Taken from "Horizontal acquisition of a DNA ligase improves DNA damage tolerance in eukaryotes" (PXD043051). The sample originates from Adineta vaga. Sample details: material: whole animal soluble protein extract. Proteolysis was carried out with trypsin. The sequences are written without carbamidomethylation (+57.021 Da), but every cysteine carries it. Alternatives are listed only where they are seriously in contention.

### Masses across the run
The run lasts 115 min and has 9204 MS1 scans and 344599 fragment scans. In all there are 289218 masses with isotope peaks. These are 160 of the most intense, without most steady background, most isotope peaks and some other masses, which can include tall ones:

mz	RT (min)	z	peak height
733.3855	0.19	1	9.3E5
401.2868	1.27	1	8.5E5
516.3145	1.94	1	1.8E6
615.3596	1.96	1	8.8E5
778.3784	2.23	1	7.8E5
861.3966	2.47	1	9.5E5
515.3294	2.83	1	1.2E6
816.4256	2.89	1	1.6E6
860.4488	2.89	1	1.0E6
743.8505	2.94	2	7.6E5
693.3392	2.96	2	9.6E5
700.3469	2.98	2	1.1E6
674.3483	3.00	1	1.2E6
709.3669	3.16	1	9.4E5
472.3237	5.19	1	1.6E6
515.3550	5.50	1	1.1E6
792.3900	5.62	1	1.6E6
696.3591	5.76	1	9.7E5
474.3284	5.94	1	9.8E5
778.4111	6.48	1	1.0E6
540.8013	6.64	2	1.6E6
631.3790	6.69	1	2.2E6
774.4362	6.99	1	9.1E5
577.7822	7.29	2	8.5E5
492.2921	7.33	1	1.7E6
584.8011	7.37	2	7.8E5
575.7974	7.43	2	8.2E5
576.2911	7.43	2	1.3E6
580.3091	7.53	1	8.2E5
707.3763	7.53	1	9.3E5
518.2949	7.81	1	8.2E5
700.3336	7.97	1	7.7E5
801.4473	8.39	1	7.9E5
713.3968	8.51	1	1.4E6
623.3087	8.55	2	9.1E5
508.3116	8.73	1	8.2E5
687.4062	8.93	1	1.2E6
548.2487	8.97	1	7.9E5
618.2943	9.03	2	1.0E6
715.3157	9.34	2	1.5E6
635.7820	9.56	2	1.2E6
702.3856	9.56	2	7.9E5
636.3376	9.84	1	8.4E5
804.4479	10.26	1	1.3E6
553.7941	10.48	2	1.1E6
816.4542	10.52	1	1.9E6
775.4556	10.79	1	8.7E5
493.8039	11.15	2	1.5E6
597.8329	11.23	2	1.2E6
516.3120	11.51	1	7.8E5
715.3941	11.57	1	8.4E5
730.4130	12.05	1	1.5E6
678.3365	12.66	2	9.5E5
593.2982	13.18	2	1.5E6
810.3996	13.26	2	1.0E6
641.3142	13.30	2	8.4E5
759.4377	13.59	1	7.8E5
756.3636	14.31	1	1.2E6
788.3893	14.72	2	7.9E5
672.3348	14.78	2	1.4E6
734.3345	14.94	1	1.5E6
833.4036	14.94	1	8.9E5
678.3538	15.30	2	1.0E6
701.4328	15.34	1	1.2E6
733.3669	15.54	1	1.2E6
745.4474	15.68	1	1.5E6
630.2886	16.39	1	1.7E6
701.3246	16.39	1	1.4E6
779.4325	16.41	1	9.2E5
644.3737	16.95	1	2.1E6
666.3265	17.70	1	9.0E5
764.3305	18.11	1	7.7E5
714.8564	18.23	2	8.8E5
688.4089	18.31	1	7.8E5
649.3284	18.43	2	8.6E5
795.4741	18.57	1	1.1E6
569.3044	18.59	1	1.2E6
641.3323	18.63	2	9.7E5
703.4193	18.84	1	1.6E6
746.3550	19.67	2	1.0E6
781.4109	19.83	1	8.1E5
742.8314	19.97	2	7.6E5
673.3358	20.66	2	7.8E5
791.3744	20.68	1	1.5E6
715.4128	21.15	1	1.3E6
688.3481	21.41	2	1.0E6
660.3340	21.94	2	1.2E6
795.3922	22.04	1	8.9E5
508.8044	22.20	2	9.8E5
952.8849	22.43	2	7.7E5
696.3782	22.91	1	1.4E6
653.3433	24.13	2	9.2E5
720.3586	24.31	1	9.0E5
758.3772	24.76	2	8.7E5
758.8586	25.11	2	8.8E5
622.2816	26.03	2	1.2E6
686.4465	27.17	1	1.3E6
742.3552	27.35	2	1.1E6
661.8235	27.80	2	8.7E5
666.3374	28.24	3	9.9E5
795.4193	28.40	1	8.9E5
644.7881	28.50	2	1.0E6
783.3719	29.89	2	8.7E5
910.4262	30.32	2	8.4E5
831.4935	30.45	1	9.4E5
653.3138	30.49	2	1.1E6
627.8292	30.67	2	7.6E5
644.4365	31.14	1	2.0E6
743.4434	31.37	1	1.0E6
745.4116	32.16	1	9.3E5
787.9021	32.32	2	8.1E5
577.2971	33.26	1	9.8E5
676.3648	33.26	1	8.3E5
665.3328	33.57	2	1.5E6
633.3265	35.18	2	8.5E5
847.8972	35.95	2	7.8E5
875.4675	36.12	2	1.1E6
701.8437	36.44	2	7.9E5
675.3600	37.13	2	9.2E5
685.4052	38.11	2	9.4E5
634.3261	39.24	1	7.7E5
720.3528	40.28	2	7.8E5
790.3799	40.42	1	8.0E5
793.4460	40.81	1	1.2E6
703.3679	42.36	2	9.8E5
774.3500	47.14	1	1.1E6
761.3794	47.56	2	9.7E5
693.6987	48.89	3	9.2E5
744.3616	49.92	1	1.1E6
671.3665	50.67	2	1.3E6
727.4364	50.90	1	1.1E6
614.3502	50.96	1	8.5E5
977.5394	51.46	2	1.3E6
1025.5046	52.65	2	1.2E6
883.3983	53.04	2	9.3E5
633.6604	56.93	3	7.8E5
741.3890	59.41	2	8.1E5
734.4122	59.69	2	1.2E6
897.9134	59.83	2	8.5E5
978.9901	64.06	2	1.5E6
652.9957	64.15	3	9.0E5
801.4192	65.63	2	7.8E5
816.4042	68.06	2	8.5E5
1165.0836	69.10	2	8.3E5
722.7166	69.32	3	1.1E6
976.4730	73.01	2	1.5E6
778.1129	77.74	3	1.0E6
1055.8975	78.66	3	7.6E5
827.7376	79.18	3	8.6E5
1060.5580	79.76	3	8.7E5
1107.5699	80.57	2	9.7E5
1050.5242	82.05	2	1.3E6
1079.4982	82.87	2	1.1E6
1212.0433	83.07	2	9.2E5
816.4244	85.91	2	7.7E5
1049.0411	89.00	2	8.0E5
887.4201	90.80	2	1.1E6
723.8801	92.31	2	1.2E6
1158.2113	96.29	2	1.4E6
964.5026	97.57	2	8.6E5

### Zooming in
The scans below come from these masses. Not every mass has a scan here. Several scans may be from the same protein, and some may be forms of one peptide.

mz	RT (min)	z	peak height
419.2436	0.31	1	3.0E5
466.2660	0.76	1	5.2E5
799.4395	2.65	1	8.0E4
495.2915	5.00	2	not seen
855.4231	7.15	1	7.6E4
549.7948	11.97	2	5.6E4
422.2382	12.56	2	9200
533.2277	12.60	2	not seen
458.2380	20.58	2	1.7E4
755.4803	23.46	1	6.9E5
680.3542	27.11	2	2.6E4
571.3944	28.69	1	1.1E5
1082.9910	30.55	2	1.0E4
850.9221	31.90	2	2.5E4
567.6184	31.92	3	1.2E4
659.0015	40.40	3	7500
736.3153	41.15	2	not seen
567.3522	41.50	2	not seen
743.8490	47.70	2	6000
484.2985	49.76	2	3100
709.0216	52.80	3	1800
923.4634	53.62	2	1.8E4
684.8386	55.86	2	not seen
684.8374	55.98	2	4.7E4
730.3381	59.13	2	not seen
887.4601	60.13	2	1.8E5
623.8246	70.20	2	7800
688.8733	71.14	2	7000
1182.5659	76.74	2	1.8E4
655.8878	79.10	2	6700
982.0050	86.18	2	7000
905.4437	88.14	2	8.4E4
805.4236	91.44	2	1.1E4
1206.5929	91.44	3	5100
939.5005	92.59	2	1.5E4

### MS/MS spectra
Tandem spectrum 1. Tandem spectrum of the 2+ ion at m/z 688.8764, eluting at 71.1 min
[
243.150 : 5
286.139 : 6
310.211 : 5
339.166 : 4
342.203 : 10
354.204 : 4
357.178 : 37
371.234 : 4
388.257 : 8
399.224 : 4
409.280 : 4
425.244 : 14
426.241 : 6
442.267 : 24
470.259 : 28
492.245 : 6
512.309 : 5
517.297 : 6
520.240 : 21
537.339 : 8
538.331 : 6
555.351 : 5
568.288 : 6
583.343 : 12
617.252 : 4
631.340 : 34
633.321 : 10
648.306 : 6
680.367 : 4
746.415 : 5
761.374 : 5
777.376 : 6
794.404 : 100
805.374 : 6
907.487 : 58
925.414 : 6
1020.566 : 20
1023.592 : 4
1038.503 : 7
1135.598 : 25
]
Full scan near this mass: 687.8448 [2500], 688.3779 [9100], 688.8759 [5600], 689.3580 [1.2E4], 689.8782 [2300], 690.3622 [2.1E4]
Marked peaks: no assignments
Peptide: unassigned

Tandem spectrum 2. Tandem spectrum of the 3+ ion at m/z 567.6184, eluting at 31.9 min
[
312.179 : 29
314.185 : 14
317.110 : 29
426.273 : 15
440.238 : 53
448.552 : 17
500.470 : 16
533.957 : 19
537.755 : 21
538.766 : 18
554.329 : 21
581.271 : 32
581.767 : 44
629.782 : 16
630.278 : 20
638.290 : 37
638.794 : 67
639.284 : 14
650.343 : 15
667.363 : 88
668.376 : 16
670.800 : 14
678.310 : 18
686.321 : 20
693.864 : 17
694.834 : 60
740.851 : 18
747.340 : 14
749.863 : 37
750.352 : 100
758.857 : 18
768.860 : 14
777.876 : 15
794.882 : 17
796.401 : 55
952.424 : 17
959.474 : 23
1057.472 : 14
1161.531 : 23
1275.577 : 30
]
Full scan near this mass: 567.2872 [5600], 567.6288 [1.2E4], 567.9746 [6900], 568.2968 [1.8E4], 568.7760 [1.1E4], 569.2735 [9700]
Marked peaks: y2 = 312.18 | y3 = 440.24 | y5 = 667.36 | y6 = 796.40 | y7 = 959.47 | y8^2 = 537.76 | y9 = 1161.53 | y9^2 = 581.27 | y10 = 1275.58 | y10^2 = 638.29 | y11^2 = 694.83 | y12^2 = 758.86 | b4 = 426.27 | y5-17 = 650.34 | y8-17 = 1057.47 | y10-17^2 = 629.78 | y11-17^2 = 686.32 | y12-18^2 = 749.86 | y12-17^2 = 750.35 | internal NSD = 317.11 | y10-17^2 iso1 = 630.28
Peptide: IAQINSDYENLQHR
ID confidence: 0.99
From: Uncharacterized protein (EDS130_LOCUS20713, A0A814Q4U4, Adineta ricciae)

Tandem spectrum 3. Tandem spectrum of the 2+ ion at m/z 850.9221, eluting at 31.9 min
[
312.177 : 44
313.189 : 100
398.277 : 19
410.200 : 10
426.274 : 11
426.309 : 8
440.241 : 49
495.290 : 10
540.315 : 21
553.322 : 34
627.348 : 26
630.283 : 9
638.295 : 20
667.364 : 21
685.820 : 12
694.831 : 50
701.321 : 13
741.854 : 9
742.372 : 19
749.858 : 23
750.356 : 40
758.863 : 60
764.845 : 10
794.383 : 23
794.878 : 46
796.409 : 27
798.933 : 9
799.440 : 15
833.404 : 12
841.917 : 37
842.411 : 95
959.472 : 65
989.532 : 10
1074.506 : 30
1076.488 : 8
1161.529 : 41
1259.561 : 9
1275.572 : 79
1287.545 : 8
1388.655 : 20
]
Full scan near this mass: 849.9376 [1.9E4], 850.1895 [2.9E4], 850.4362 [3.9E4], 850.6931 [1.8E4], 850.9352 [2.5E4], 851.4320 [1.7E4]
The same neutral mass as scan 2, at another charge and at about the same time. The peaks in common include scan 2's y5, y6, y7, y9, y10, y10^2, y11^2 and y12^2.
Marked peaks: y2 = 312.18 | y3 = 440.24 | y4 = 553.32 | y5 = 667.36 | y6 = 796.41 | y7 = 959.47 | y8 = 1074.51 | y9 = 1161.53 | y10 = 1275.57 | y10^2 = 638.30 | y11 = 1388.66 | y11^2 = 694.83 | y12^2 = 758.86 | y13^2 = 794.38 | b3 = 313.19 | b4 = 426.27 | b5 = 540.32 | b6 = 627.35 | b7 = 742.37 | y11-18^2 = 685.82 | y12-18^2 = 749.86 | y12-17^2 = 750.36 | a4 = 398.28 | p-18^2 = 841.92 | p-17^2 = 842.41
Peptide: IAQINSDYENLQHR
ID confidence: 0.99
From: Uncharacterized protein (EDS130_LOCUS20713, A0A814Q4U4, Adineta ricciae)

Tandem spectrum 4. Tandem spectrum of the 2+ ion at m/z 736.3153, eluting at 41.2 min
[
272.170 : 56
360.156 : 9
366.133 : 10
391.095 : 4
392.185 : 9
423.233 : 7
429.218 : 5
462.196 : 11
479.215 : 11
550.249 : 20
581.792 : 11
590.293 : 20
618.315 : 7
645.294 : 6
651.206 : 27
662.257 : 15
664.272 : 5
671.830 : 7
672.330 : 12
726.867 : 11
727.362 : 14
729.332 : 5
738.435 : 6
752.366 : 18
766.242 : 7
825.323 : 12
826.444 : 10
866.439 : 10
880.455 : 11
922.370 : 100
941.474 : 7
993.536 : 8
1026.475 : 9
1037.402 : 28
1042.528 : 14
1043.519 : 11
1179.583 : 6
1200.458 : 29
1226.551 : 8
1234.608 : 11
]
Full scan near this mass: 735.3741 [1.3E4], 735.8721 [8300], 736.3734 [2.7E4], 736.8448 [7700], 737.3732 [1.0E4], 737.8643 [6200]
Marked peaks: y2 = 272.17 | y5 = 662.26 | y6 = 825.32 | y7 = 922.37 | y8 = 1037.40 | b5 = 550.25 | b10 = 1200.46 | internal CDD = 391.10 | internal LYD = 392.19 | internal PYCDD = 651.21
Peptide: TGLYDPYCDDPR
ID confidence: 0.90
From: S1 motif domain-containing protein (JYZ213_LOCUS32923, A0A815EAE0, Adineta steineri)

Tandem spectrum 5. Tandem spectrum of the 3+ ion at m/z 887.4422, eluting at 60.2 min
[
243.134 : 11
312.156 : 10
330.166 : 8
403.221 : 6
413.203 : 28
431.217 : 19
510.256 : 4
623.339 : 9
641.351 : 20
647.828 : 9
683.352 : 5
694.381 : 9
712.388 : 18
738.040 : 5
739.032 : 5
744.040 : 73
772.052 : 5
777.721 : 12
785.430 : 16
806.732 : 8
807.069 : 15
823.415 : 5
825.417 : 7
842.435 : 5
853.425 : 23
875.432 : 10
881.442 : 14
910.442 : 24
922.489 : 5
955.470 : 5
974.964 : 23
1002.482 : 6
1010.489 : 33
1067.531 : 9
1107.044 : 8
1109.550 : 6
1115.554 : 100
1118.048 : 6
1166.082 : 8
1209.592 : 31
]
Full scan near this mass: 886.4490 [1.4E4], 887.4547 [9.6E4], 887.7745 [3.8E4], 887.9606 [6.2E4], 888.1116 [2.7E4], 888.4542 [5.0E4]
Marked peaks: y7 = 785.43 | y8 = 922.49 | y12^2 = 647.83 | y16^2 = 875.43 | y22^2 = 1166.08 | y22^3 = 777.72 | y23^2 = 1209.59 | y23^3 = 806.73 | b2 = 243.13 | b3 = 330.17 | b3-18 = 312.16 | p-18^3 = 881.44 | y23^3 iso1 = 807.07
Peptide: IESAPVAQDGP(ox)WVSVGEHPNAITNR
ID confidence: 0.20
Other candidates: IESAPVAQDGPW(ox)VSVGEHPNAITNR - 0.20
The site of the modification is ambiguous.
From: Purine nucleoside phosphorylase (OKA104_LOCUS13746, A0A818W490, Adineta steineri), if the peptide is right

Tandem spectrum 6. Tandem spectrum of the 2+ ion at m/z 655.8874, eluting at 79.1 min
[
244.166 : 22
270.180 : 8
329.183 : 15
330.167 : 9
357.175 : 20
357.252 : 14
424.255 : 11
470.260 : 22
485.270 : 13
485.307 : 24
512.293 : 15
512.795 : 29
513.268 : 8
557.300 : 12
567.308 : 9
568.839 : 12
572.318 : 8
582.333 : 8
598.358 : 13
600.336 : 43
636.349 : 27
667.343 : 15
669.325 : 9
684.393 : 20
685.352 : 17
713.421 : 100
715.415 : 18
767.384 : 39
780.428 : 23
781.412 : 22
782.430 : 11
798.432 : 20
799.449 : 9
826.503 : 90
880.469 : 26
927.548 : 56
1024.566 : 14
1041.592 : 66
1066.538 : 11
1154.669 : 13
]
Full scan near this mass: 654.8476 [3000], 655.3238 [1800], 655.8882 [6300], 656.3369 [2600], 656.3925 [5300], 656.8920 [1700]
Marked peaks: no assignments
Peptide: unknown

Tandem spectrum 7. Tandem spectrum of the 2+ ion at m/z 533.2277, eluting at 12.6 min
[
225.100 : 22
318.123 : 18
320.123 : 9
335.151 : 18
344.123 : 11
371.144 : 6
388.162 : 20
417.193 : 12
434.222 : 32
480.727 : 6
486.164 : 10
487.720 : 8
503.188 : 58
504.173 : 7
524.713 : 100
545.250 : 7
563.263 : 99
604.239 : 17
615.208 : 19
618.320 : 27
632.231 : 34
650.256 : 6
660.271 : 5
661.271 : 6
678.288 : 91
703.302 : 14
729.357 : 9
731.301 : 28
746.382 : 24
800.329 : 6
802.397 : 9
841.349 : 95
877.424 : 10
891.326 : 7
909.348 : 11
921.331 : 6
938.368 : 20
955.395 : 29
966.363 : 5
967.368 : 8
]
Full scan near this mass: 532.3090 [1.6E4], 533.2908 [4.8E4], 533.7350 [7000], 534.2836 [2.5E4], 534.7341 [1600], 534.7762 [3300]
Marked peaks: no assignments
Peptide: not identified

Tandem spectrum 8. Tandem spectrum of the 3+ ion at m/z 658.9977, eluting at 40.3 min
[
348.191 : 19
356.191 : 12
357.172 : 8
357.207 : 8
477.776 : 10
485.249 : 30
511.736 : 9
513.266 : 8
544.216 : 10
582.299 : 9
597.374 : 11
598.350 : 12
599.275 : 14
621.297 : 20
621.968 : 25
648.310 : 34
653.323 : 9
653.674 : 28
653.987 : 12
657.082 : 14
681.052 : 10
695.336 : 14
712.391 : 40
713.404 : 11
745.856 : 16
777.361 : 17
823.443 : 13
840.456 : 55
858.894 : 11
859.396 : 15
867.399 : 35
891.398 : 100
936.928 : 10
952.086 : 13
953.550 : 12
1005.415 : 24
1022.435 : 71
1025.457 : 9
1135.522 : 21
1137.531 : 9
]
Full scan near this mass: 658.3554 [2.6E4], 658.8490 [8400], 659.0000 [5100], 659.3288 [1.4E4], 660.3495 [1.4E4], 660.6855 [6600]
Marked peaks: y3 = 348.19 | y4 = 485.25 | y5 = 648.31 | y6 = 777.36 | y7 = 891.40 | y8 = 1022.44 | y9 = 1135.52 | y14^2 = 867.40 | y15^3 = 621.30 | b5 = 598.35 | b6 = 712.39 | b7 = 840.46 | b8 = 953.55 | b12^2 = 745.86 | y8-17 = 1005.42 | y14-17^2 = 858.89 | b7-17 = 823.44 | p-17^3 = 653.32 | internal LNQ = 356.19 | internal NEYH = 544.22 | y14-17^2 iso1 = 859.40
Peptide: LKNELNQLMNEYHSNK
ID confidence: 0.99
From: a variant or close relative of Uncharacterized protein (EDS130_LOCUS20713, A0A814Q4U4, Adineta ricciae)

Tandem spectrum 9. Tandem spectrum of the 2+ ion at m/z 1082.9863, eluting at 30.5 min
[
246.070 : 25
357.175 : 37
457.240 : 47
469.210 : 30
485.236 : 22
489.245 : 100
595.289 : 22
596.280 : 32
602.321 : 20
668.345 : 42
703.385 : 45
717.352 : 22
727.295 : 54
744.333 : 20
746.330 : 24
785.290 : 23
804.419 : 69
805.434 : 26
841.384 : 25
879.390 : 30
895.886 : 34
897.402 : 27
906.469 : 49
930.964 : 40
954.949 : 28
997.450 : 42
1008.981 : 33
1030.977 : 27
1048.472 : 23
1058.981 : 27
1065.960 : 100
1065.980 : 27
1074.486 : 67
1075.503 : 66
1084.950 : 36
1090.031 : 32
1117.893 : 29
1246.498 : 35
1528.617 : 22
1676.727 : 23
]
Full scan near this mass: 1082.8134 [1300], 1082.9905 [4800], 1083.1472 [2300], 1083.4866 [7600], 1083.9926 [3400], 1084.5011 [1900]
Marked peaks: y4 = 489.25 | y5 = 602.32 | y6 = 703.39 | y7 = 804.42 | b3 = 357.18 | b4 = 485.24 | b6 = 744.33 | b14 = 1676.73 | y9-17 = 1048.47 | y15-18^2 = 895.89 | b5-18 = 595.29 | b6-17 = 727.30 | a4 = 457.24 | p-17^2 = 1074.49
Peptide: QEVQQMNNQCTTTIENAR
ID confidence: 0.90
From: Uncharacterized protein (EDS130_LOCUS20713, A0A814Q4U4, Adineta ricciae)

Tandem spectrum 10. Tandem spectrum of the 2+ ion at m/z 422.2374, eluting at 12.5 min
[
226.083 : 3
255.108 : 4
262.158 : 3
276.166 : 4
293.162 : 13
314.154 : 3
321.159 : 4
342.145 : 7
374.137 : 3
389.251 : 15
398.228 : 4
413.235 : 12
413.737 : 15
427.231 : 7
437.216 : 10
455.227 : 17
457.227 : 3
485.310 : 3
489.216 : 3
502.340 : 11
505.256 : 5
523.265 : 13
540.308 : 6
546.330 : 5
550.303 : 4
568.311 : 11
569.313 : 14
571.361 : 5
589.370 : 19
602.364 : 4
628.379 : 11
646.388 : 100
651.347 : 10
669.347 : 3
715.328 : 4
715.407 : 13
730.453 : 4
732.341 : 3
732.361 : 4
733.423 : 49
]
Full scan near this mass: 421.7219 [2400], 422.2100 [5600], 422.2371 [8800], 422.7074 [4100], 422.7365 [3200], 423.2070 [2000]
Marked peaks: y2 = 276.17 | y3 = 389.25 | y4 = 502.34 | y5 = 589.37 | y6 = 646.39 | y7 = 715.41 | b3 = 255.11 | b4 = 342.15 | b5 = 455.23 | b6 = 568.31 | b7 = 669.35 | y4-17 = 485.31 | y5-18 = 571.36 | y6-18 = 628.38 | b5-18 = 437.22 | b6-18 = 550.30 | b7-18 = 651.35 | a5 = 427.23 | p-18^2 = 413.24
Peptide: QS(-h2o)GSLLTR
ID confidence: 0.80
From: V-type proton ATPase subunit C (EDS130_LOCUS26423, A0A814XVR6, Adineta ricciae), if the peptide is right

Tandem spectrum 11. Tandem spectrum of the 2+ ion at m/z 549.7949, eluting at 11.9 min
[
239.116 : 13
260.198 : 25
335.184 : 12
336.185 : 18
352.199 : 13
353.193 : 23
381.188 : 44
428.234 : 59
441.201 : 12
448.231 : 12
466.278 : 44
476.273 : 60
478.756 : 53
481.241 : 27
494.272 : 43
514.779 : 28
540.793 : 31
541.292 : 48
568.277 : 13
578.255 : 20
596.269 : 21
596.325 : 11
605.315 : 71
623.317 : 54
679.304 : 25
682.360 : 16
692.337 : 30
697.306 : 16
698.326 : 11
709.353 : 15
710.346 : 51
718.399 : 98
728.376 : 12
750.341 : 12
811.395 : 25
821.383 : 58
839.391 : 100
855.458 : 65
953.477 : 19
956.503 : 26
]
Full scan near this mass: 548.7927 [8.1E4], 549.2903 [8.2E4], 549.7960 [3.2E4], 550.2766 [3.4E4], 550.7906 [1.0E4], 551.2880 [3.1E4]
Marked peaks: y2 = 260.20 | y4 = 476.27 | y5 = 605.32 | y6 = 718.40 | y7 = 855.46 | y7^2 = 428.23 | y8 = 956.50 | y8^2 = 478.76 | b4 = 381.19 | b5 = 494.27 | b6 = 623.32 | b7 = 710.35 | b8 = 839.39 | b7-18 = 692.34 | b8-18 = 821.38 | a4 = 353.19 | a5 = 466.28 | a8 = 811.40 | p-18^2 = 540.79 | internal TH = 239.12 | internal THI = 352.20 | internal THIE = 481.24
Peptide: AATHIESELK
ID confidence: 0.99
From: V-type proton ATPase subunit C (EDS130_LOCUS26423, A0A814XVR6, Adineta ricciae)

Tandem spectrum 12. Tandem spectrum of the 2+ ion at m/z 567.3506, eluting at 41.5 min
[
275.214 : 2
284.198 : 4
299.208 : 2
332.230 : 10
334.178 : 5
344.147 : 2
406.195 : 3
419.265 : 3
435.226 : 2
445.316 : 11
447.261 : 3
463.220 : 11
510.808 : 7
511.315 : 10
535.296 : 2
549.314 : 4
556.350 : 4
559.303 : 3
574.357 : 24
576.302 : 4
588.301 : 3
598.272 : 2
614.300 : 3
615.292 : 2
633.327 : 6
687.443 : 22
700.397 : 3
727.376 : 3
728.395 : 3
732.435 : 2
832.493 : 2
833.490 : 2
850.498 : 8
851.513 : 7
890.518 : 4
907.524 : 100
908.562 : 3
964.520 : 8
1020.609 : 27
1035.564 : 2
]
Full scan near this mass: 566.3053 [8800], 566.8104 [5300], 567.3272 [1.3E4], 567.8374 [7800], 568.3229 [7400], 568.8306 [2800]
Marked peaks: y3 = 332.23 | y4 = 445.32 | y5 = 574.36 | y6 = 687.44 | y7 = 850.50 | y8 = 907.52 | y9 = 1020.61 | y9^2 = 510.81 | b3 = 284.20 | b4 = 447.26 | y5-18 = 556.35 | y7-18 = 832.49 | a4 = 419.27 | internal LGK = 299.21 | internal LGY = 334.18 | internal YIE = 406.20 | internal GYIE = 463.22 | y7-18 iso1 = 833.49
Peptide: ILGYIELGKK
ID confidence: 0.75

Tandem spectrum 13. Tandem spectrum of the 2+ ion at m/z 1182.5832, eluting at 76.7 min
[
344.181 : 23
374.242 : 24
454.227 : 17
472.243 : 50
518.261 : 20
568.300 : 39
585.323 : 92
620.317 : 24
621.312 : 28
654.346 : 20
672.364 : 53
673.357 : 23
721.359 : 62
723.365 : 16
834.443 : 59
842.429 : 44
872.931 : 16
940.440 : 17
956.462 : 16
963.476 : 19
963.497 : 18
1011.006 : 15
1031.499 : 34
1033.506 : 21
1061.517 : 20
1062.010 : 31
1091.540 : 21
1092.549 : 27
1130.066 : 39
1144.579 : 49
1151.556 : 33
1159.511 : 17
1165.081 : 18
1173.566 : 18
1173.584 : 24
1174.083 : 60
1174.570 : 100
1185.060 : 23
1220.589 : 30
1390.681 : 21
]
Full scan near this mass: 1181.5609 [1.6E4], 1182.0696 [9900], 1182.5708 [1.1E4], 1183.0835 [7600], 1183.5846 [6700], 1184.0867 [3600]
Marked peaks: y3 = 374.24 | y5 = 620.32 | y6 = 721.36 | y7 = 834.44 | y8 = 963.48 | y9 = 1091.54 | y10 = 1220.59 | y12 = 1390.68 | y18^2 = 1011.01 | y19^2 = 1061.52 | b3 = 344.18 | b4 = 472.24 | b5 = 585.32 | b6 = 672.36 | b10 = 1031.50 | b11 = 1144.58 | b4-18 = 454.23 | b5-17 = 568.30 | b6-18 = 654.35 | b8-18 = 842.43 | b9-18 = 956.46 | p-18^2 = 1173.58 | p-17^2 = 1174.08 | y19^2 iso1 = 1062.01 | y9 iso1 = 1092.55
Peptide: LETQLSSTNGIEQELTDMNLK
ID confidence: 0.99
From: Uncharacterized protein (EDS130_LOCUS20713, A0A814Q4U4, Adineta ricciae)

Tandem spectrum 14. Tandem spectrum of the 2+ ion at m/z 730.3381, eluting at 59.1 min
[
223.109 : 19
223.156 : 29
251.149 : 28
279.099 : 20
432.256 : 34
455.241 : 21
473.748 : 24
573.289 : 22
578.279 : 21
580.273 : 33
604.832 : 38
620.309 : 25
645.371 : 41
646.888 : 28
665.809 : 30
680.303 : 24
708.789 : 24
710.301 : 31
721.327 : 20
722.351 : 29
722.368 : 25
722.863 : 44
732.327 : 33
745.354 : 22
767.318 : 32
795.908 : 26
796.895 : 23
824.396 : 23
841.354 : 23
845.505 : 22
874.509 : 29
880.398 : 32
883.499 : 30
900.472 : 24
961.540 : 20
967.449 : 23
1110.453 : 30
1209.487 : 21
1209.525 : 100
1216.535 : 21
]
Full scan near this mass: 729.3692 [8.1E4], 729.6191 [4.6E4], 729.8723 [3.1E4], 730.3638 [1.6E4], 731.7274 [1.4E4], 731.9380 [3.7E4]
Marked peaks: y6 = 767.32 | y7 = 880.40 | y9 = 1110.45 | y10 = 1209.53 | b2 = 251.15 | b5 = 580.27 | b7 = 824.40 | a2 = 223.16 | p-18^2 = 721.33
Peptide: HIVDDIMSQMDR
ID confidence: 0.90
From: EF-hand domain-containing protein (EDS130_LOCUS25, A0A813MBT9, Adineta ricciae)

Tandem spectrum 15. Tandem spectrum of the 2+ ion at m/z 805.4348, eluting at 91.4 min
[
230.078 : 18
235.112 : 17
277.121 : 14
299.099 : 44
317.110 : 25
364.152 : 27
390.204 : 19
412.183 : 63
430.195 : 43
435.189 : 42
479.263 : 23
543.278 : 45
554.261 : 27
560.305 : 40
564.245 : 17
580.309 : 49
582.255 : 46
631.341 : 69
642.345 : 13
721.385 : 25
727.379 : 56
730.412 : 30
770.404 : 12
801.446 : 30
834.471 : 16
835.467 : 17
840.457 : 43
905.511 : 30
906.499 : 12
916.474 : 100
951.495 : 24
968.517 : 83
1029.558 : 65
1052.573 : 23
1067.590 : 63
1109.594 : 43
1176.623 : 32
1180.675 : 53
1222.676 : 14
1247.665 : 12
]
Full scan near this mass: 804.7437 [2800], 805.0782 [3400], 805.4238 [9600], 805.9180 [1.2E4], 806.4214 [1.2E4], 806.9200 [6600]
Marked peaks: y4 = 479.26 | y5 = 580.31 | y6 = 727.38 | y7 = 840.46 | y8 = 968.52 | y9 = 1067.59 | y10 = 1180.68 | b2 = 230.08 | b3 = 317.11 | b4 = 430.20 | b5 = 543.28 | b6 = 642.35 | b7 = 770.40 | y8-17 = 951.50 | b3-18 = 299.10 | b4-18 = 412.18
Peptide: NDSIIVQLFTGQFK
ID confidence: 0.95
From: ubiquitinyl hydrolase 1 (XAT740_LOCUS36523, A0A815P6C9, Adineta ricciae)
Probable co-eluting peptide: SFEAFIDAVADLNAK (2+), giving b3 = 364.15 | b4 = 435.19 | y5 = 560.31 | b5 = 582.26 | y6 = 631.34 | y7 = 730.41 | y8 = 801.45 | y9 = 916.47 | y10 = 1029.56 | y11 = 1176.62 | y12 = 1247.67

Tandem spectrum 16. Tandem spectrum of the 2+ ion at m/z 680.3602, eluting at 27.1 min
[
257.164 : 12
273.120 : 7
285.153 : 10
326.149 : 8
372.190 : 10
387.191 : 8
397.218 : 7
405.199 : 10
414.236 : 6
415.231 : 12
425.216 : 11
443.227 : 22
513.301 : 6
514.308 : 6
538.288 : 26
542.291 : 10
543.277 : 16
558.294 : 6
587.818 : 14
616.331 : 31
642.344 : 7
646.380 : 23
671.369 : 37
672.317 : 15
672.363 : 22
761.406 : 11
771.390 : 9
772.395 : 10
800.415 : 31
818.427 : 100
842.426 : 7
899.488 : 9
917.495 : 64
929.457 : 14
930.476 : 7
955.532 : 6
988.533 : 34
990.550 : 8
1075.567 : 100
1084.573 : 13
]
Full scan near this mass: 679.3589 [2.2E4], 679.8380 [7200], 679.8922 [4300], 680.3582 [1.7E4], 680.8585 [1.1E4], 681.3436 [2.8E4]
Marked peaks: y3 = 405.20 | y5 = 646.38 | y6 = 761.41 | y7 = 818.43 | y8 = 917.50 | y9 = 988.53 | y10 = 1075.57 | y10^2 = 538.29 | y11^2 = 587.82 | y12^2 = 616.33 | b4 = 285.15 | b5 = 372.19 | b6 = 443.23 | b7 = 542.29 | b10 = 842.43 | b11 = 955.53 | b12 = 1084.57 | y3-18 = 387.19 | y7-18 = 800.42 | y8-18 = 899.49 | b6-18 = 425.22 | a4 = 257.16 | a6 = 415.23 | internal GDKI = 414.24
Peptide: GAGVSAVGDKIEEK
ID confidence: 0.99
From: Uncharacterized protein (EDS130_LOCUS12923, A0A814E0A1, Adineta ricciae)

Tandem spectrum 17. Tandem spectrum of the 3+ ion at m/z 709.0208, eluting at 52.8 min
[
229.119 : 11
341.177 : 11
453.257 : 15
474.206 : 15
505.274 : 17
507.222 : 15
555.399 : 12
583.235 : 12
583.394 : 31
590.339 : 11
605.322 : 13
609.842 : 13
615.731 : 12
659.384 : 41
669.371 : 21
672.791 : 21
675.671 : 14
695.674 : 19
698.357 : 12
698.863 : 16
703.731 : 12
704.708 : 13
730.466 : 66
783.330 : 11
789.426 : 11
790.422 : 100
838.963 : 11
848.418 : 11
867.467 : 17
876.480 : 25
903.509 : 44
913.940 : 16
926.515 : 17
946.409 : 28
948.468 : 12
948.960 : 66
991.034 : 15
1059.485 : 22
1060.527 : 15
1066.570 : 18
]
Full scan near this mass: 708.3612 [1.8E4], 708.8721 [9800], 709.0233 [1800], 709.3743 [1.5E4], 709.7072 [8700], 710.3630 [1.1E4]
Marked peaks: y5 = 659.38 | y6 = 790.42 | y7 = 903.51 | y8 = 1066.57 | y9^2 = 590.34 | y13^2 = 848.42 | y15^2 = 948.47 | b8 = 946.41 | b9 = 1059.49
Peptide: TKAEEEEELYLMNELKR
ID confidence: 0.90
From: DNA methyltransferase 1-associated protein 1 (XAT740_LOCUS11432, A0A814EB37, Adineta ricciae)

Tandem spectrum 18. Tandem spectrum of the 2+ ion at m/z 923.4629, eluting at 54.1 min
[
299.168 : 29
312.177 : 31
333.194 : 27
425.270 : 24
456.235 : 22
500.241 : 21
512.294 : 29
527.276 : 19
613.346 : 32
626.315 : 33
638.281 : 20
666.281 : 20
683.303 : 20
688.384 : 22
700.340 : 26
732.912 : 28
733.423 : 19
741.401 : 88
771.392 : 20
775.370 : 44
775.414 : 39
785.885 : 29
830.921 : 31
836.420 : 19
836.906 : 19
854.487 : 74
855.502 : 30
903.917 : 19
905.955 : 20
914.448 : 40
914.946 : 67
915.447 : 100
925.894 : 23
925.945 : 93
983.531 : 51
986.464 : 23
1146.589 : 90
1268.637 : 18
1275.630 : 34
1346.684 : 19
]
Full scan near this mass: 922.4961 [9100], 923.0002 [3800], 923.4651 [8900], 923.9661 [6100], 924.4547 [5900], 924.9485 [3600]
Marked peaks: y2 = 312.18 | y3 = 425.27 | y4 = 512.29 | y5 = 613.35 | y6 = 741.40 | y7 = 854.49 | y8 = 983.53 | y9 = 1146.59 | y10 = 1275.63 | y11 = 1346.68 | y14^2 = 830.92 | b3 = 299.17 | b5 = 500.24 | b7-17 = 683.30 | p-18^2 = 914.45 | p-17^2 = 914.95 | p-17^2 iso1 = 915.45
Peptide: NALNSAEYELQTSLHR
ID confidence: 0.99
From: DNA methyltransferase 1-associated protein 1 (XAT740_LOCUS11432, A0A814EB37, Adineta ricciae)

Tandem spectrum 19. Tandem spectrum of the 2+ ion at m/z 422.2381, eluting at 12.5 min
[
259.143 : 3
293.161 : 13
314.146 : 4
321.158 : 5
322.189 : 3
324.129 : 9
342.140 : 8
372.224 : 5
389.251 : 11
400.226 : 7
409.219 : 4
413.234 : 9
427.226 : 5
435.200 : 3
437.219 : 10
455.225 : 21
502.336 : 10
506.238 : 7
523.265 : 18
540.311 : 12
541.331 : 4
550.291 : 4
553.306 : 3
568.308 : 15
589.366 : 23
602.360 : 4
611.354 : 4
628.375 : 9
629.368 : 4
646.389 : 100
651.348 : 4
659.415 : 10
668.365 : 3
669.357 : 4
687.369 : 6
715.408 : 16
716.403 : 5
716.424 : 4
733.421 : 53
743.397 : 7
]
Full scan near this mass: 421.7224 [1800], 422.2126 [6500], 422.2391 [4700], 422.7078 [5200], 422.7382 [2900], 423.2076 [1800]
Marked peaks: y3 = 389.25 | y4 = 502.34 | y5 = 589.37 | y6 = 646.39 | y7 = 715.41 | b4 = 342.14 | b5 = 455.23 | b6 = 568.31 | b7 = 669.36 | y2-17 = 259.14 | y3-17 = 372.22 | y6-18 = 628.38 | y6-17 = 629.37 | b4-18 = 324.13 | b5-18 = 437.22 | b7-18 = 651.35 | a4 = 314.15 | a6 = 540.31 | p-18^2 = 413.23
Peptide: QS(-h2o)GSLLTR
ID confidence: 0.75
From: V-type proton ATPase subunit C (EDS130_LOCUS26423, A0A814XVR6, Adineta ricciae), if the peptide is right

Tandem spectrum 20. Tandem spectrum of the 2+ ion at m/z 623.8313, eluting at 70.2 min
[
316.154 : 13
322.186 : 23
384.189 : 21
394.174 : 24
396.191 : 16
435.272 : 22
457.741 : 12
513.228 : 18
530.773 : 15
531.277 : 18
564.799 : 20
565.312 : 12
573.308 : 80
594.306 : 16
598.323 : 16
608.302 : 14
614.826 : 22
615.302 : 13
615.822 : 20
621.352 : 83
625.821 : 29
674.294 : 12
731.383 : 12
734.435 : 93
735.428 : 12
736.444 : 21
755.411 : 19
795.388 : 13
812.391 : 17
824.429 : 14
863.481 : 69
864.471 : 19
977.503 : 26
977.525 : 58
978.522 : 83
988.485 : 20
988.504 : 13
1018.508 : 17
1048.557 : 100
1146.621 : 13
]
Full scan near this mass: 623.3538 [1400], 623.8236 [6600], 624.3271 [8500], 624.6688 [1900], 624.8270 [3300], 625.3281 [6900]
Marked peaks: no assignments
Peptide: unidentified

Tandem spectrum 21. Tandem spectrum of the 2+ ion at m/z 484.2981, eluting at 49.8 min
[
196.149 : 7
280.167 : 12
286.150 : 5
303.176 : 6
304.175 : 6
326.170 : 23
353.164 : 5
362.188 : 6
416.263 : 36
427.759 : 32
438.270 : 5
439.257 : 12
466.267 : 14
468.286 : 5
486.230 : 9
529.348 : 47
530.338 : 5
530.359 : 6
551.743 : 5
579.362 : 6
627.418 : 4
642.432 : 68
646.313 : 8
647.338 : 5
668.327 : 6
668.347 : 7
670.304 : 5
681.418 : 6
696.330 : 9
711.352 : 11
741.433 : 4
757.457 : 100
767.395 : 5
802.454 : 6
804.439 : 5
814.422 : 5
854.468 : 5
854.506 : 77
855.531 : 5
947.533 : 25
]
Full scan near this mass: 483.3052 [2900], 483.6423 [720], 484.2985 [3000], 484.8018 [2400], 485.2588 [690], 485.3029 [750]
Marked peaks: y2 = 303.18 | y3 = 416.26 | y4 = 529.35 | y5 = 642.43 | y6 = 757.46 | y7 = 854.51 | y7^2 = 427.76 | b3 = 326.17 | b4 = 439.26 | y2-17 = 286.15
Peptide: IPDLIIQR
ID confidence: 0.25
Other candidates: IPDIILQR - 0.25; LPDILLQR - 0.25; IPDLILQR - 0.25
The I/L forms fit the peaks equally well.
From: Uncharacterized protein (XAT740_LOCUS30714, A0A815G9S0, Adineta ricciae)

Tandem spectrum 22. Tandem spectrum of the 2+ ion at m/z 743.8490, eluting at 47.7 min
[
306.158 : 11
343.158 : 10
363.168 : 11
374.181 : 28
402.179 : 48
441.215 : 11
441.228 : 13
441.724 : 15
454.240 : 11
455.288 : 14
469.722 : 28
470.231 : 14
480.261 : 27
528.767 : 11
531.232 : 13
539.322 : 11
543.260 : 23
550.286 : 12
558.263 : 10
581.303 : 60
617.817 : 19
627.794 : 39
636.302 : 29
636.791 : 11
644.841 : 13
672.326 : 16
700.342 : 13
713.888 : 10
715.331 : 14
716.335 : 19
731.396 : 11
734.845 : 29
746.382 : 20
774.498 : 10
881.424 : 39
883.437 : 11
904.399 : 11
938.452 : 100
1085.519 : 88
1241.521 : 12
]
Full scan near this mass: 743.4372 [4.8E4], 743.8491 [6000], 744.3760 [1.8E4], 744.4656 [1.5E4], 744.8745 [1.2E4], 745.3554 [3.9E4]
Marked peaks: y4 = 480.26 | y5 = 581.30 | y7 = 881.42 | y7^2 = 441.22 | y8 = 938.45 | y8^2 = 469.72 | y9 = 1085.52 | y9^2 = 543.26 | y10^2 = 636.30 | y12^2 = 715.33 | b4 = 402.18 | b11 = 1241.52 | y10-17^2 = 627.79 | b5-18 = 531.23 | b7-18^2 = 363.17 | a4 = 374.18 | p-18^2 = 734.85
Peptide: GSAWFGHYTSFAR
ID confidence: 0.99
From: ubiquitinyl hydrolase 1 (XAT740_LOCUS36523, A0A815P6C9, Adineta ricciae)

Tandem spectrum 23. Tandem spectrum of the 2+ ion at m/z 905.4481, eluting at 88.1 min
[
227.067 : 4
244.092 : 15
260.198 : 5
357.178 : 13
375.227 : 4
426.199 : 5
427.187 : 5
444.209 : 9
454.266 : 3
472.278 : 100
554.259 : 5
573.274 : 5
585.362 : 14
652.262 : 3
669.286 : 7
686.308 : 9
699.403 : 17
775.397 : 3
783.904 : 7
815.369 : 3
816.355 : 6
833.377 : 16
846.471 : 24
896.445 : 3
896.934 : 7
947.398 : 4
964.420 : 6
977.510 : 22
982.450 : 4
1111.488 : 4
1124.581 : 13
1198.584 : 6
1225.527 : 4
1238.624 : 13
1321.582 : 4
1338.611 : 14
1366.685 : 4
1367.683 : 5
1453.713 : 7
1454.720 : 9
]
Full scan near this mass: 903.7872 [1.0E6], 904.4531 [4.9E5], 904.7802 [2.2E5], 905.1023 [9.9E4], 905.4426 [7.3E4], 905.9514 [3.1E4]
Marked peaks: y2 = 260.20 | y3 = 375.23 | y4 = 472.28 | y5 = 585.36 | y6 = 699.40 | y7 = 846.47 | y8 = 977.51 | y9 = 1124.58 | y10 = 1238.62 | y11 = 1366.69 | y12 = 1453.71 | y13^2 = 783.90 | b2 = 244.09 | b3 = 357.18 | b4 = 444.21 | b6 = 686.31 | b7 = 833.38 | b8 = 964.42 | b9 = 1111.49 | b10 = 1225.53 | b11 = 1338.61 | y4-18 = 454.27 | y13-17^2 = 775.40 | b2-17 = 227.07 | b4-18 = 426.20 | b4-17 = 427.19 | b5-18 = 554.26 | b6-17 = 669.29 | b7-18 = 815.37 | b7-17 = 816.36 | b8-17 = 947.40 | b11-17 = 1321.58 | p-18^2 = 896.45 | p-17^2 = 896.93 | y11 iso1 = 1367.68 | y12 iso1 = 1454.72
Peptide: DQLSQNFMFNIPDLK
ID confidence: 0.99
From: V-type proton ATPase subunit C (EDS130_LOCUS26423, A0A814XVR6, Adineta ricciae)

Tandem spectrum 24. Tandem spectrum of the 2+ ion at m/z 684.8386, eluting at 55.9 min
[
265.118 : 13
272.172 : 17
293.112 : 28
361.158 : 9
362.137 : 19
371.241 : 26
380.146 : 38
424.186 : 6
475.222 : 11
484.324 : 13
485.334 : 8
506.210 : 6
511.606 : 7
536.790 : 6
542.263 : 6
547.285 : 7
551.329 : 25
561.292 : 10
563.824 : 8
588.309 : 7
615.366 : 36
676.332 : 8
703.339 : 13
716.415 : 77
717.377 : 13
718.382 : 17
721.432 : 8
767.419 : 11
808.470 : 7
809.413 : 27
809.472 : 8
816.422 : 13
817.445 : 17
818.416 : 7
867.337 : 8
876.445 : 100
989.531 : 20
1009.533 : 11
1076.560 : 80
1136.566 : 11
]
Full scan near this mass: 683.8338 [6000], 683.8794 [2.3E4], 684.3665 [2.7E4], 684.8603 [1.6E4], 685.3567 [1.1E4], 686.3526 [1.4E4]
Marked peaks: y2 = 272.17 | y3 = 371.24 | y4 = 484.32 | y5 = 615.37 | y6 = 716.42 | y7 = 876.45 | y8 = 989.53 | y9 = 1076.56 | b2 = 293.11 | b3 = 380.15 | b3-18 = 362.14 | b4-18 = 475.22 | b7-18 = 867.34 | a2 = 265.12 | internal SLC = 361.16 | internal LCTM = 506.21
Peptide: YESLCTMIVPR
ID confidence: 0.99
From: V-type proton ATPase subunit C (EDS130_LOCUS26423, A0A814XVR6, Adineta ricciae)

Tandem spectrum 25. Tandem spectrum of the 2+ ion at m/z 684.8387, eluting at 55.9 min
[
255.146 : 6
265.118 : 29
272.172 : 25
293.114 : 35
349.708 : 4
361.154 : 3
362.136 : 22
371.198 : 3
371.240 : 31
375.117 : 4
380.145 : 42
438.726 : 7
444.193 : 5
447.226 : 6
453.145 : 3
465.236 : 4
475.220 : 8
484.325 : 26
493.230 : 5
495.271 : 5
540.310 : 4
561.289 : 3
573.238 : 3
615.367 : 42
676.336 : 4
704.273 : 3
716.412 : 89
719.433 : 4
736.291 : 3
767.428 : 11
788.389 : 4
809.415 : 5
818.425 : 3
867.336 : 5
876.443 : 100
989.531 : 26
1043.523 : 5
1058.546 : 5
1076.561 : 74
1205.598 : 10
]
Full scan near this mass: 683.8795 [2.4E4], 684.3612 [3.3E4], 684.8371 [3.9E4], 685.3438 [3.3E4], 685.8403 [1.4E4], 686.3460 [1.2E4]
Same precursor as scan 24 and at about the same time. Recurring here: that scan's y2, y3, y4, y5, y6, y7, y8 and y9.
Marked peaks: y2 = 272.17 | y3 = 371.24 | y4 = 484.33 | y5 = 615.37 | y6 = 716.41 | y7 = 876.44 | y7^2 = 438.73 | y8 = 989.53 | y8^2 = 495.27 | y9 = 1076.56 | y10 = 1205.60 | b2 = 293.11 | b3 = 380.15 | b4 = 493.23 | y2-17 = 255.15 | y6-18^2 = 349.71 | y9-18 = 1058.55 | b3-18 = 362.14 | b4-18 = 475.22 | b6-18 = 736.29 | b7-18 = 867.34 | a2 = 265.12 | a4 = 465.24 | internal SLC = 361.15
Peptide: YESLCTMIVPR
ID confidence: 0.99
From: V-type proton ATPase subunit C (EDS130_LOCUS26423, A0A814XVR6, Adineta ricciae)

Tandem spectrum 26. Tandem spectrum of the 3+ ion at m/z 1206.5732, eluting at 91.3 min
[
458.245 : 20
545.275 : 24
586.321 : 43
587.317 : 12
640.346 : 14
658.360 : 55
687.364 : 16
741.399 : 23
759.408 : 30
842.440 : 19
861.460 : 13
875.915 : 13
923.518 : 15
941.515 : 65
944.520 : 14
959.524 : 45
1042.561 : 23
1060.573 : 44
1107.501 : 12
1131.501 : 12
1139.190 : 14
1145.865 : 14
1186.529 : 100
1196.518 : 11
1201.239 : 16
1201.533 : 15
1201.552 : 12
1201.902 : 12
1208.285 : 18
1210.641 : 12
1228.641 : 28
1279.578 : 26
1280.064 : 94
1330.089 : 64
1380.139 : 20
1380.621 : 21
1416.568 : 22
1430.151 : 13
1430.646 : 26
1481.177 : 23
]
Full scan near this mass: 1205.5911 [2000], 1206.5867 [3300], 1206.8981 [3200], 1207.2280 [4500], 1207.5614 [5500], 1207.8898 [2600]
Marked peaks: no assignments
Peptide: unknown

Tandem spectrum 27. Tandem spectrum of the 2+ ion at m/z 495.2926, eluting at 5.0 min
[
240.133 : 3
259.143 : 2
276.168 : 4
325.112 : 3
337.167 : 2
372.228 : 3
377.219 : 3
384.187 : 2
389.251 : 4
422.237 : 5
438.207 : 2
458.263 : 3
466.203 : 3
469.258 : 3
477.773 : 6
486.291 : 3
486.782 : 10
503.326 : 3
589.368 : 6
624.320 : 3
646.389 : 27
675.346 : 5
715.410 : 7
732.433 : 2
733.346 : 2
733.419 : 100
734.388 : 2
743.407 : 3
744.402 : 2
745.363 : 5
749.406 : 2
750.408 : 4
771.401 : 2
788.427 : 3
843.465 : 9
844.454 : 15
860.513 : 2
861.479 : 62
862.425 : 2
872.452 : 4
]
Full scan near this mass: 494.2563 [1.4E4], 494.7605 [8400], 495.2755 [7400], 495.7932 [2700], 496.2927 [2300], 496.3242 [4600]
Marked peaks: y2 = 276.17 | y3 = 389.25 | y5 = 589.37 | y6 = 646.39 | y7 = 733.42 | y8 = 861.48 | y2-17 = 259.14 | y3-17 = 372.23 | y7-18 = 715.41 | y8-18 = 843.47 | y8-17 = 844.45 | y8-18^2 = 422.24 | b2-17 = 240.13 | b4-17 = 384.19 | p-18^2 = 486.29 | p-17^2 = 486.78
Peptide: KQSGSLLTR
ID confidence: 0.99
From: V-type proton ATPase subunit C (EDS130_LOCUS26423, A0A814XVR6, Adineta ricciae)

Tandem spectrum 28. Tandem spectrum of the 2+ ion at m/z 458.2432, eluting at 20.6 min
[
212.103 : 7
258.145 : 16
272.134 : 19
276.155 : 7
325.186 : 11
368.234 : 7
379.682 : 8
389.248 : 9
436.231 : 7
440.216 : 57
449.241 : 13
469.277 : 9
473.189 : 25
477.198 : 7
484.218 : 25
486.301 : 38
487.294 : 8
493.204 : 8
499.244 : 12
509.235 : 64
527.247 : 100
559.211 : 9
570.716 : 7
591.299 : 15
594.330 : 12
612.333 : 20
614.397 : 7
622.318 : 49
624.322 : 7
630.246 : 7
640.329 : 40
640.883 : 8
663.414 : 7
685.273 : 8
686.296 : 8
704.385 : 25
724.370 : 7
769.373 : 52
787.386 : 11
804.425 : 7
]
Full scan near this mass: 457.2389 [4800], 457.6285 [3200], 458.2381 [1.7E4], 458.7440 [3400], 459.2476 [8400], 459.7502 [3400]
Marked peaks: y2 = 276.16 | y5 = 591.30 | y6 = 704.39 | b2 = 212.10 | b3 = 325.19 | b4 = 440.22 | b5 = 527.25 | b6 = 640.33 | b7 = 769.37 | y2-18 = 258.15 | b5-18 = 509.24 | b6-18 = 622.32 | a6 = 612.33 | p-18^2 = 449.24
Peptide: QT(-h2o)LDSLEK
ID confidence: 0.85
From: V-type proton ATPase subunit C (EDS130_LOCUS26423, A0A814XVR6, Adineta ricciae)

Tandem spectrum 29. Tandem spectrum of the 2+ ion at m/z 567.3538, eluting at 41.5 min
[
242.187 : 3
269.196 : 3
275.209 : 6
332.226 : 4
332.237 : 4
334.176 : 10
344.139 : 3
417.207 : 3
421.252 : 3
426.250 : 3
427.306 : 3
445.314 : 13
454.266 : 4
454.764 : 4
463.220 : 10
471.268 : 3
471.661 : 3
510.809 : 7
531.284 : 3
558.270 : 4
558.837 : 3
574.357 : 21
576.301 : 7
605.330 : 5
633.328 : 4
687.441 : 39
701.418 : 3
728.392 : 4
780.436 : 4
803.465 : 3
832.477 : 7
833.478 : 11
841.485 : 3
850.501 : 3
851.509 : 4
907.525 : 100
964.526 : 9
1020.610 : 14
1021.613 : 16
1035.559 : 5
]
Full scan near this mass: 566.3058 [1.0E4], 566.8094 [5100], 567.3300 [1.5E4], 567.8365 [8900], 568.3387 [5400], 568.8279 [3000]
Marked peaks: y2 = 275.21 | y3 = 332.23 | y4 = 445.31 | y5 = 574.36 | y6 = 687.44 | y7 = 850.50 | y8 = 907.53 | y8^2 = 454.27 | y9 = 1020.61 | y9^2 = 510.81 | y4-18 = 427.31 | y7-17 = 833.48 | b8-18 = 841.49 | p-17^2 = 558.84 | internal LGY = 334.18 | internal GYIE = 463.22 | y8^2 iso1 = 454.76 | y9 iso1 = 1021.61
Peptide: ILGYIELGKK
ID confidence: 0.75

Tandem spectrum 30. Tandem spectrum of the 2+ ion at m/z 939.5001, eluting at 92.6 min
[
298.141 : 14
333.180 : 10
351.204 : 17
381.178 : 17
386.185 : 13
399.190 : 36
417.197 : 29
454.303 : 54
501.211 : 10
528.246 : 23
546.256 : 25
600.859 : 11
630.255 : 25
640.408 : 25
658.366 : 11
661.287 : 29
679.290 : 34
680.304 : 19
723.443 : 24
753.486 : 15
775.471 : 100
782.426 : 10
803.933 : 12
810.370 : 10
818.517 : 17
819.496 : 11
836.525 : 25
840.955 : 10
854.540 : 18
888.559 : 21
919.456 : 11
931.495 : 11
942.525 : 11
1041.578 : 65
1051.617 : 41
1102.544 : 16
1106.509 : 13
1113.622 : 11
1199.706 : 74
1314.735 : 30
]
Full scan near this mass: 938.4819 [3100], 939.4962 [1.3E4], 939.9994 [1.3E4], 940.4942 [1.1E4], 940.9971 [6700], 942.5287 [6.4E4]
Marked peaks: y4 = 454.30 | y6 = 640.41 | y7 = 753.49 | y8 = 854.54 | y11 = 1199.71 | y12 = 1314.74 | b4 = 417.20 | b6 = 679.29 | y8-18 = 836.53 | b3-18 = 298.14 | b4-18 = 399.19 | b5-18 = 546.26 | b6-18 = 661.29
Peptide: ESVTFDPFTTLSVPLPK
ID confidence: 0.90
From: ubiquitinyl hydrolase 1 (XAT740_LOCUS36523, A0A815P6C9, Adineta ricciae)

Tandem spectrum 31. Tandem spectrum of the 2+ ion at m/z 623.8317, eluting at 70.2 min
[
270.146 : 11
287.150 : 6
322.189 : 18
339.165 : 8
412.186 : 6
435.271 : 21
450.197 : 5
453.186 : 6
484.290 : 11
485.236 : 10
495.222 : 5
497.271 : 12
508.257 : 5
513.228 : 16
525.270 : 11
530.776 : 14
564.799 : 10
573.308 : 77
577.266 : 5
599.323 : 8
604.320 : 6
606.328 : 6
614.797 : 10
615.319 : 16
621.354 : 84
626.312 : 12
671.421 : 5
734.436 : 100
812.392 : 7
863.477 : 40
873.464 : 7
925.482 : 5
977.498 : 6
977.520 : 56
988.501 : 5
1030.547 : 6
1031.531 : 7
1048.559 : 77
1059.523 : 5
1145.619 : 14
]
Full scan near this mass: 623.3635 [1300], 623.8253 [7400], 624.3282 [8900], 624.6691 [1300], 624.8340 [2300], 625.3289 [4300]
Marked peaks: no assignments
Peptide: no peptide assigned

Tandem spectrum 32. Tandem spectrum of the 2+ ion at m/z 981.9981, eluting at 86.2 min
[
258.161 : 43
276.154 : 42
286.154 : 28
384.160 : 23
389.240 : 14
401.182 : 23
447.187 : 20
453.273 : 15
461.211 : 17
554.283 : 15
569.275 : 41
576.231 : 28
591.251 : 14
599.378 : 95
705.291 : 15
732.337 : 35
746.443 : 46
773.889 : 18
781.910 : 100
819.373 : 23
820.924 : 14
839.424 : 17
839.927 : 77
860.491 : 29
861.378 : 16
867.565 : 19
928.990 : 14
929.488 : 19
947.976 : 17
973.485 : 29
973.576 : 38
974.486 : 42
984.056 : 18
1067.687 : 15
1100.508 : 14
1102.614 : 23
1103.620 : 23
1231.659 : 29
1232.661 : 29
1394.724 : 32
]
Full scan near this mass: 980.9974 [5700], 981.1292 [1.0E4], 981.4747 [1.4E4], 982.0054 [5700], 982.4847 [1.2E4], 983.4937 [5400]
Marked peaks: y2 = 276.15 | y3 = 389.24 | y5 = 599.38 | y6 = 746.44 | y7 = 860.49 | y8 = 973.58 | y9 = 1102.61 | y10 = 1231.66 | y11 = 1394.72 | y13^2 = 781.91 | y14^2 = 839.42 | b2 = 286.15 | b3 = 401.18 | b5 = 569.28 | b6 = 732.34 | b7 = 861.38 | a2 = 258.16 | p-17^2 = 973.49 | internal DPAY = 447.19 | internal PIIE = 453.27 | y9 iso1 = 1103.62 | y10 iso1 = 1232.66
Peptide: WVDPAYEELNFPIIEK
ID confidence: 0.99
From: Uncharacterized protein (EDS130_LOCUS17828, A0A814L6N2, Adineta ricciae)

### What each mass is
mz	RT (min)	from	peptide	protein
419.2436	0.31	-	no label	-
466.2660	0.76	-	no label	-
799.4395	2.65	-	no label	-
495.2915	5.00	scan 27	KQSGSLLTR	V-type proton ATPase subunit C (A0A814XVR6)
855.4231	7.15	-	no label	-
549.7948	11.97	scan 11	AATHIESELK	V-type proton ATPase subunit C (A0A814XVR6)
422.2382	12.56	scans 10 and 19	QS(-h2o)GSLLTR (uncertain)	V-type proton ATPase subunit C (A0A814XVR6), if the peptide is right
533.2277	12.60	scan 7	no label	-
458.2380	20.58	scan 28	QT(-h2o)LDSLEK	V-type proton ATPase subunit C (A0A814XVR6)
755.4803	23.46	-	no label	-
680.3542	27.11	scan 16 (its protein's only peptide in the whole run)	GAGVSAVGDKIEEK	Uncharacterized protein (A0A814E0A1) (rests on one peptide)
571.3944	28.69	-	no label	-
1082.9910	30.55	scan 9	QEVQQMNNQCTTTIENAR	Uncharacterized protein (A0A814Q4U4)
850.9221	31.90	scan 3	IAQINSDYENLQHR	Uncharacterized protein (A0A814Q4U4)
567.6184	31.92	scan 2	IAQINSDYENLQHR	Uncharacterized protein (A0A814Q4U4)
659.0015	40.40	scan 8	LKNELNQLMNEYHSNK	a variant or close relative of Uncharacterized protein (A0A814Q4U4)
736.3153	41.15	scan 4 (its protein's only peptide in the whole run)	TGLYDPYCDDPR	S1 motif domain-containing protein (A0A815EAE0) (rests on one peptide)
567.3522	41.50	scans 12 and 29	ILGYIELGKK (uncertain)	-
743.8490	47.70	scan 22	GSAWFGHYTSFAR	ubiquitinyl hydrolase 1 (A0A815P6C9)
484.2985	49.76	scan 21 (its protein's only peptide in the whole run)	IPDLIIQR (I or L uncertain)	Uncharacterized protein (A0A815G9S0) (rests on one peptide)
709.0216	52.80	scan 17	TKAEEEEELYLMNELKR	DNA methyltransferase 1-associated protein 1 (A0A814EB37)
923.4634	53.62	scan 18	NALNSAEYELQTSLHR	DNA methyltransferase 1-associated protein 1 (A0A814EB37)
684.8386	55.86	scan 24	YESLCTMIVPR	V-type proton ATPase subunit C (A0A814XVR6)
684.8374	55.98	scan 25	YESLCTMIVPR	V-type proton ATPase subunit C (A0A814XVR6)
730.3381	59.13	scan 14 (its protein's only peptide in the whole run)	HIVDDIMSQMDR	EF-hand domain-containing protein (A0A813MBT9) (rests on one peptide)
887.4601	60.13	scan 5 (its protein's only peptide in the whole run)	IESAPVAQDGP(ox)WVSVGEHPNAITNR (only a guess)	Purine nucleoside phosphorylase (A0A818W490), if the peptide is right (rests on one peptide)
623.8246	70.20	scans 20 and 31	no label	-
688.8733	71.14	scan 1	no label	-
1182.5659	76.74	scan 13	LETQLSSTNGIEQELTDMNLK	Uncharacterized protein (A0A814Q4U4)
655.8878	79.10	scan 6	no label	-
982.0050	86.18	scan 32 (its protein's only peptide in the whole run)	WVDPAYEELNFPIIEK	Uncharacterized protein (A0A814L6N2) (rests on one peptide)
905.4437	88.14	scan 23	DQLSQNFMFNIPDLK	V-type proton ATPase subunit C (A0A814XVR6)
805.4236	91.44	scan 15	NDSIIVQLFTGQFK	ubiquitinyl hydrolase 1 (A0A815P6C9)
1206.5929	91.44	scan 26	no label	-
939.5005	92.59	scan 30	ESVTFDPFTTLSVPLPK	ubiquitinyl hydrolase 1 (A0A815P6C9)

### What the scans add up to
- Scans 2, 3, 8, 9 and 13: 4 peptides of Uncharacterized protein (EDS130_LOCUS20713, A0A814Q4U4, Adineta ricciae) or of its close relatives.
- Scans 11, 23, 24, 25, 27 and 28: 5 peptides of V-type proton ATPase subunit C (EDS130_LOCUS26423, A0A814XVR6, Adineta ricciae). These scans cover residues 30-44, 131-140, 151-167 and 204-214 of its 387 residues. Scans 10 and 19 may belong here too.
- Scans 15, 22 and 30: 3 peptides of ubiquitinyl hydrolase 1 (XAT740_LOCUS36523, A0A815P6C9, Adineta ricciae). These scans cover residues 473-486, 497-513 and 1019-1031 of its 1118 residues.
- Scans 17 and 18: 2 peptides of DNA methyltransferase 1-associated protein 1 (XAT740_LOCUS11432, A0A814EB37, Adineta ricciae). These scans cover residues 234-250 and 397-412 of its 697 residues.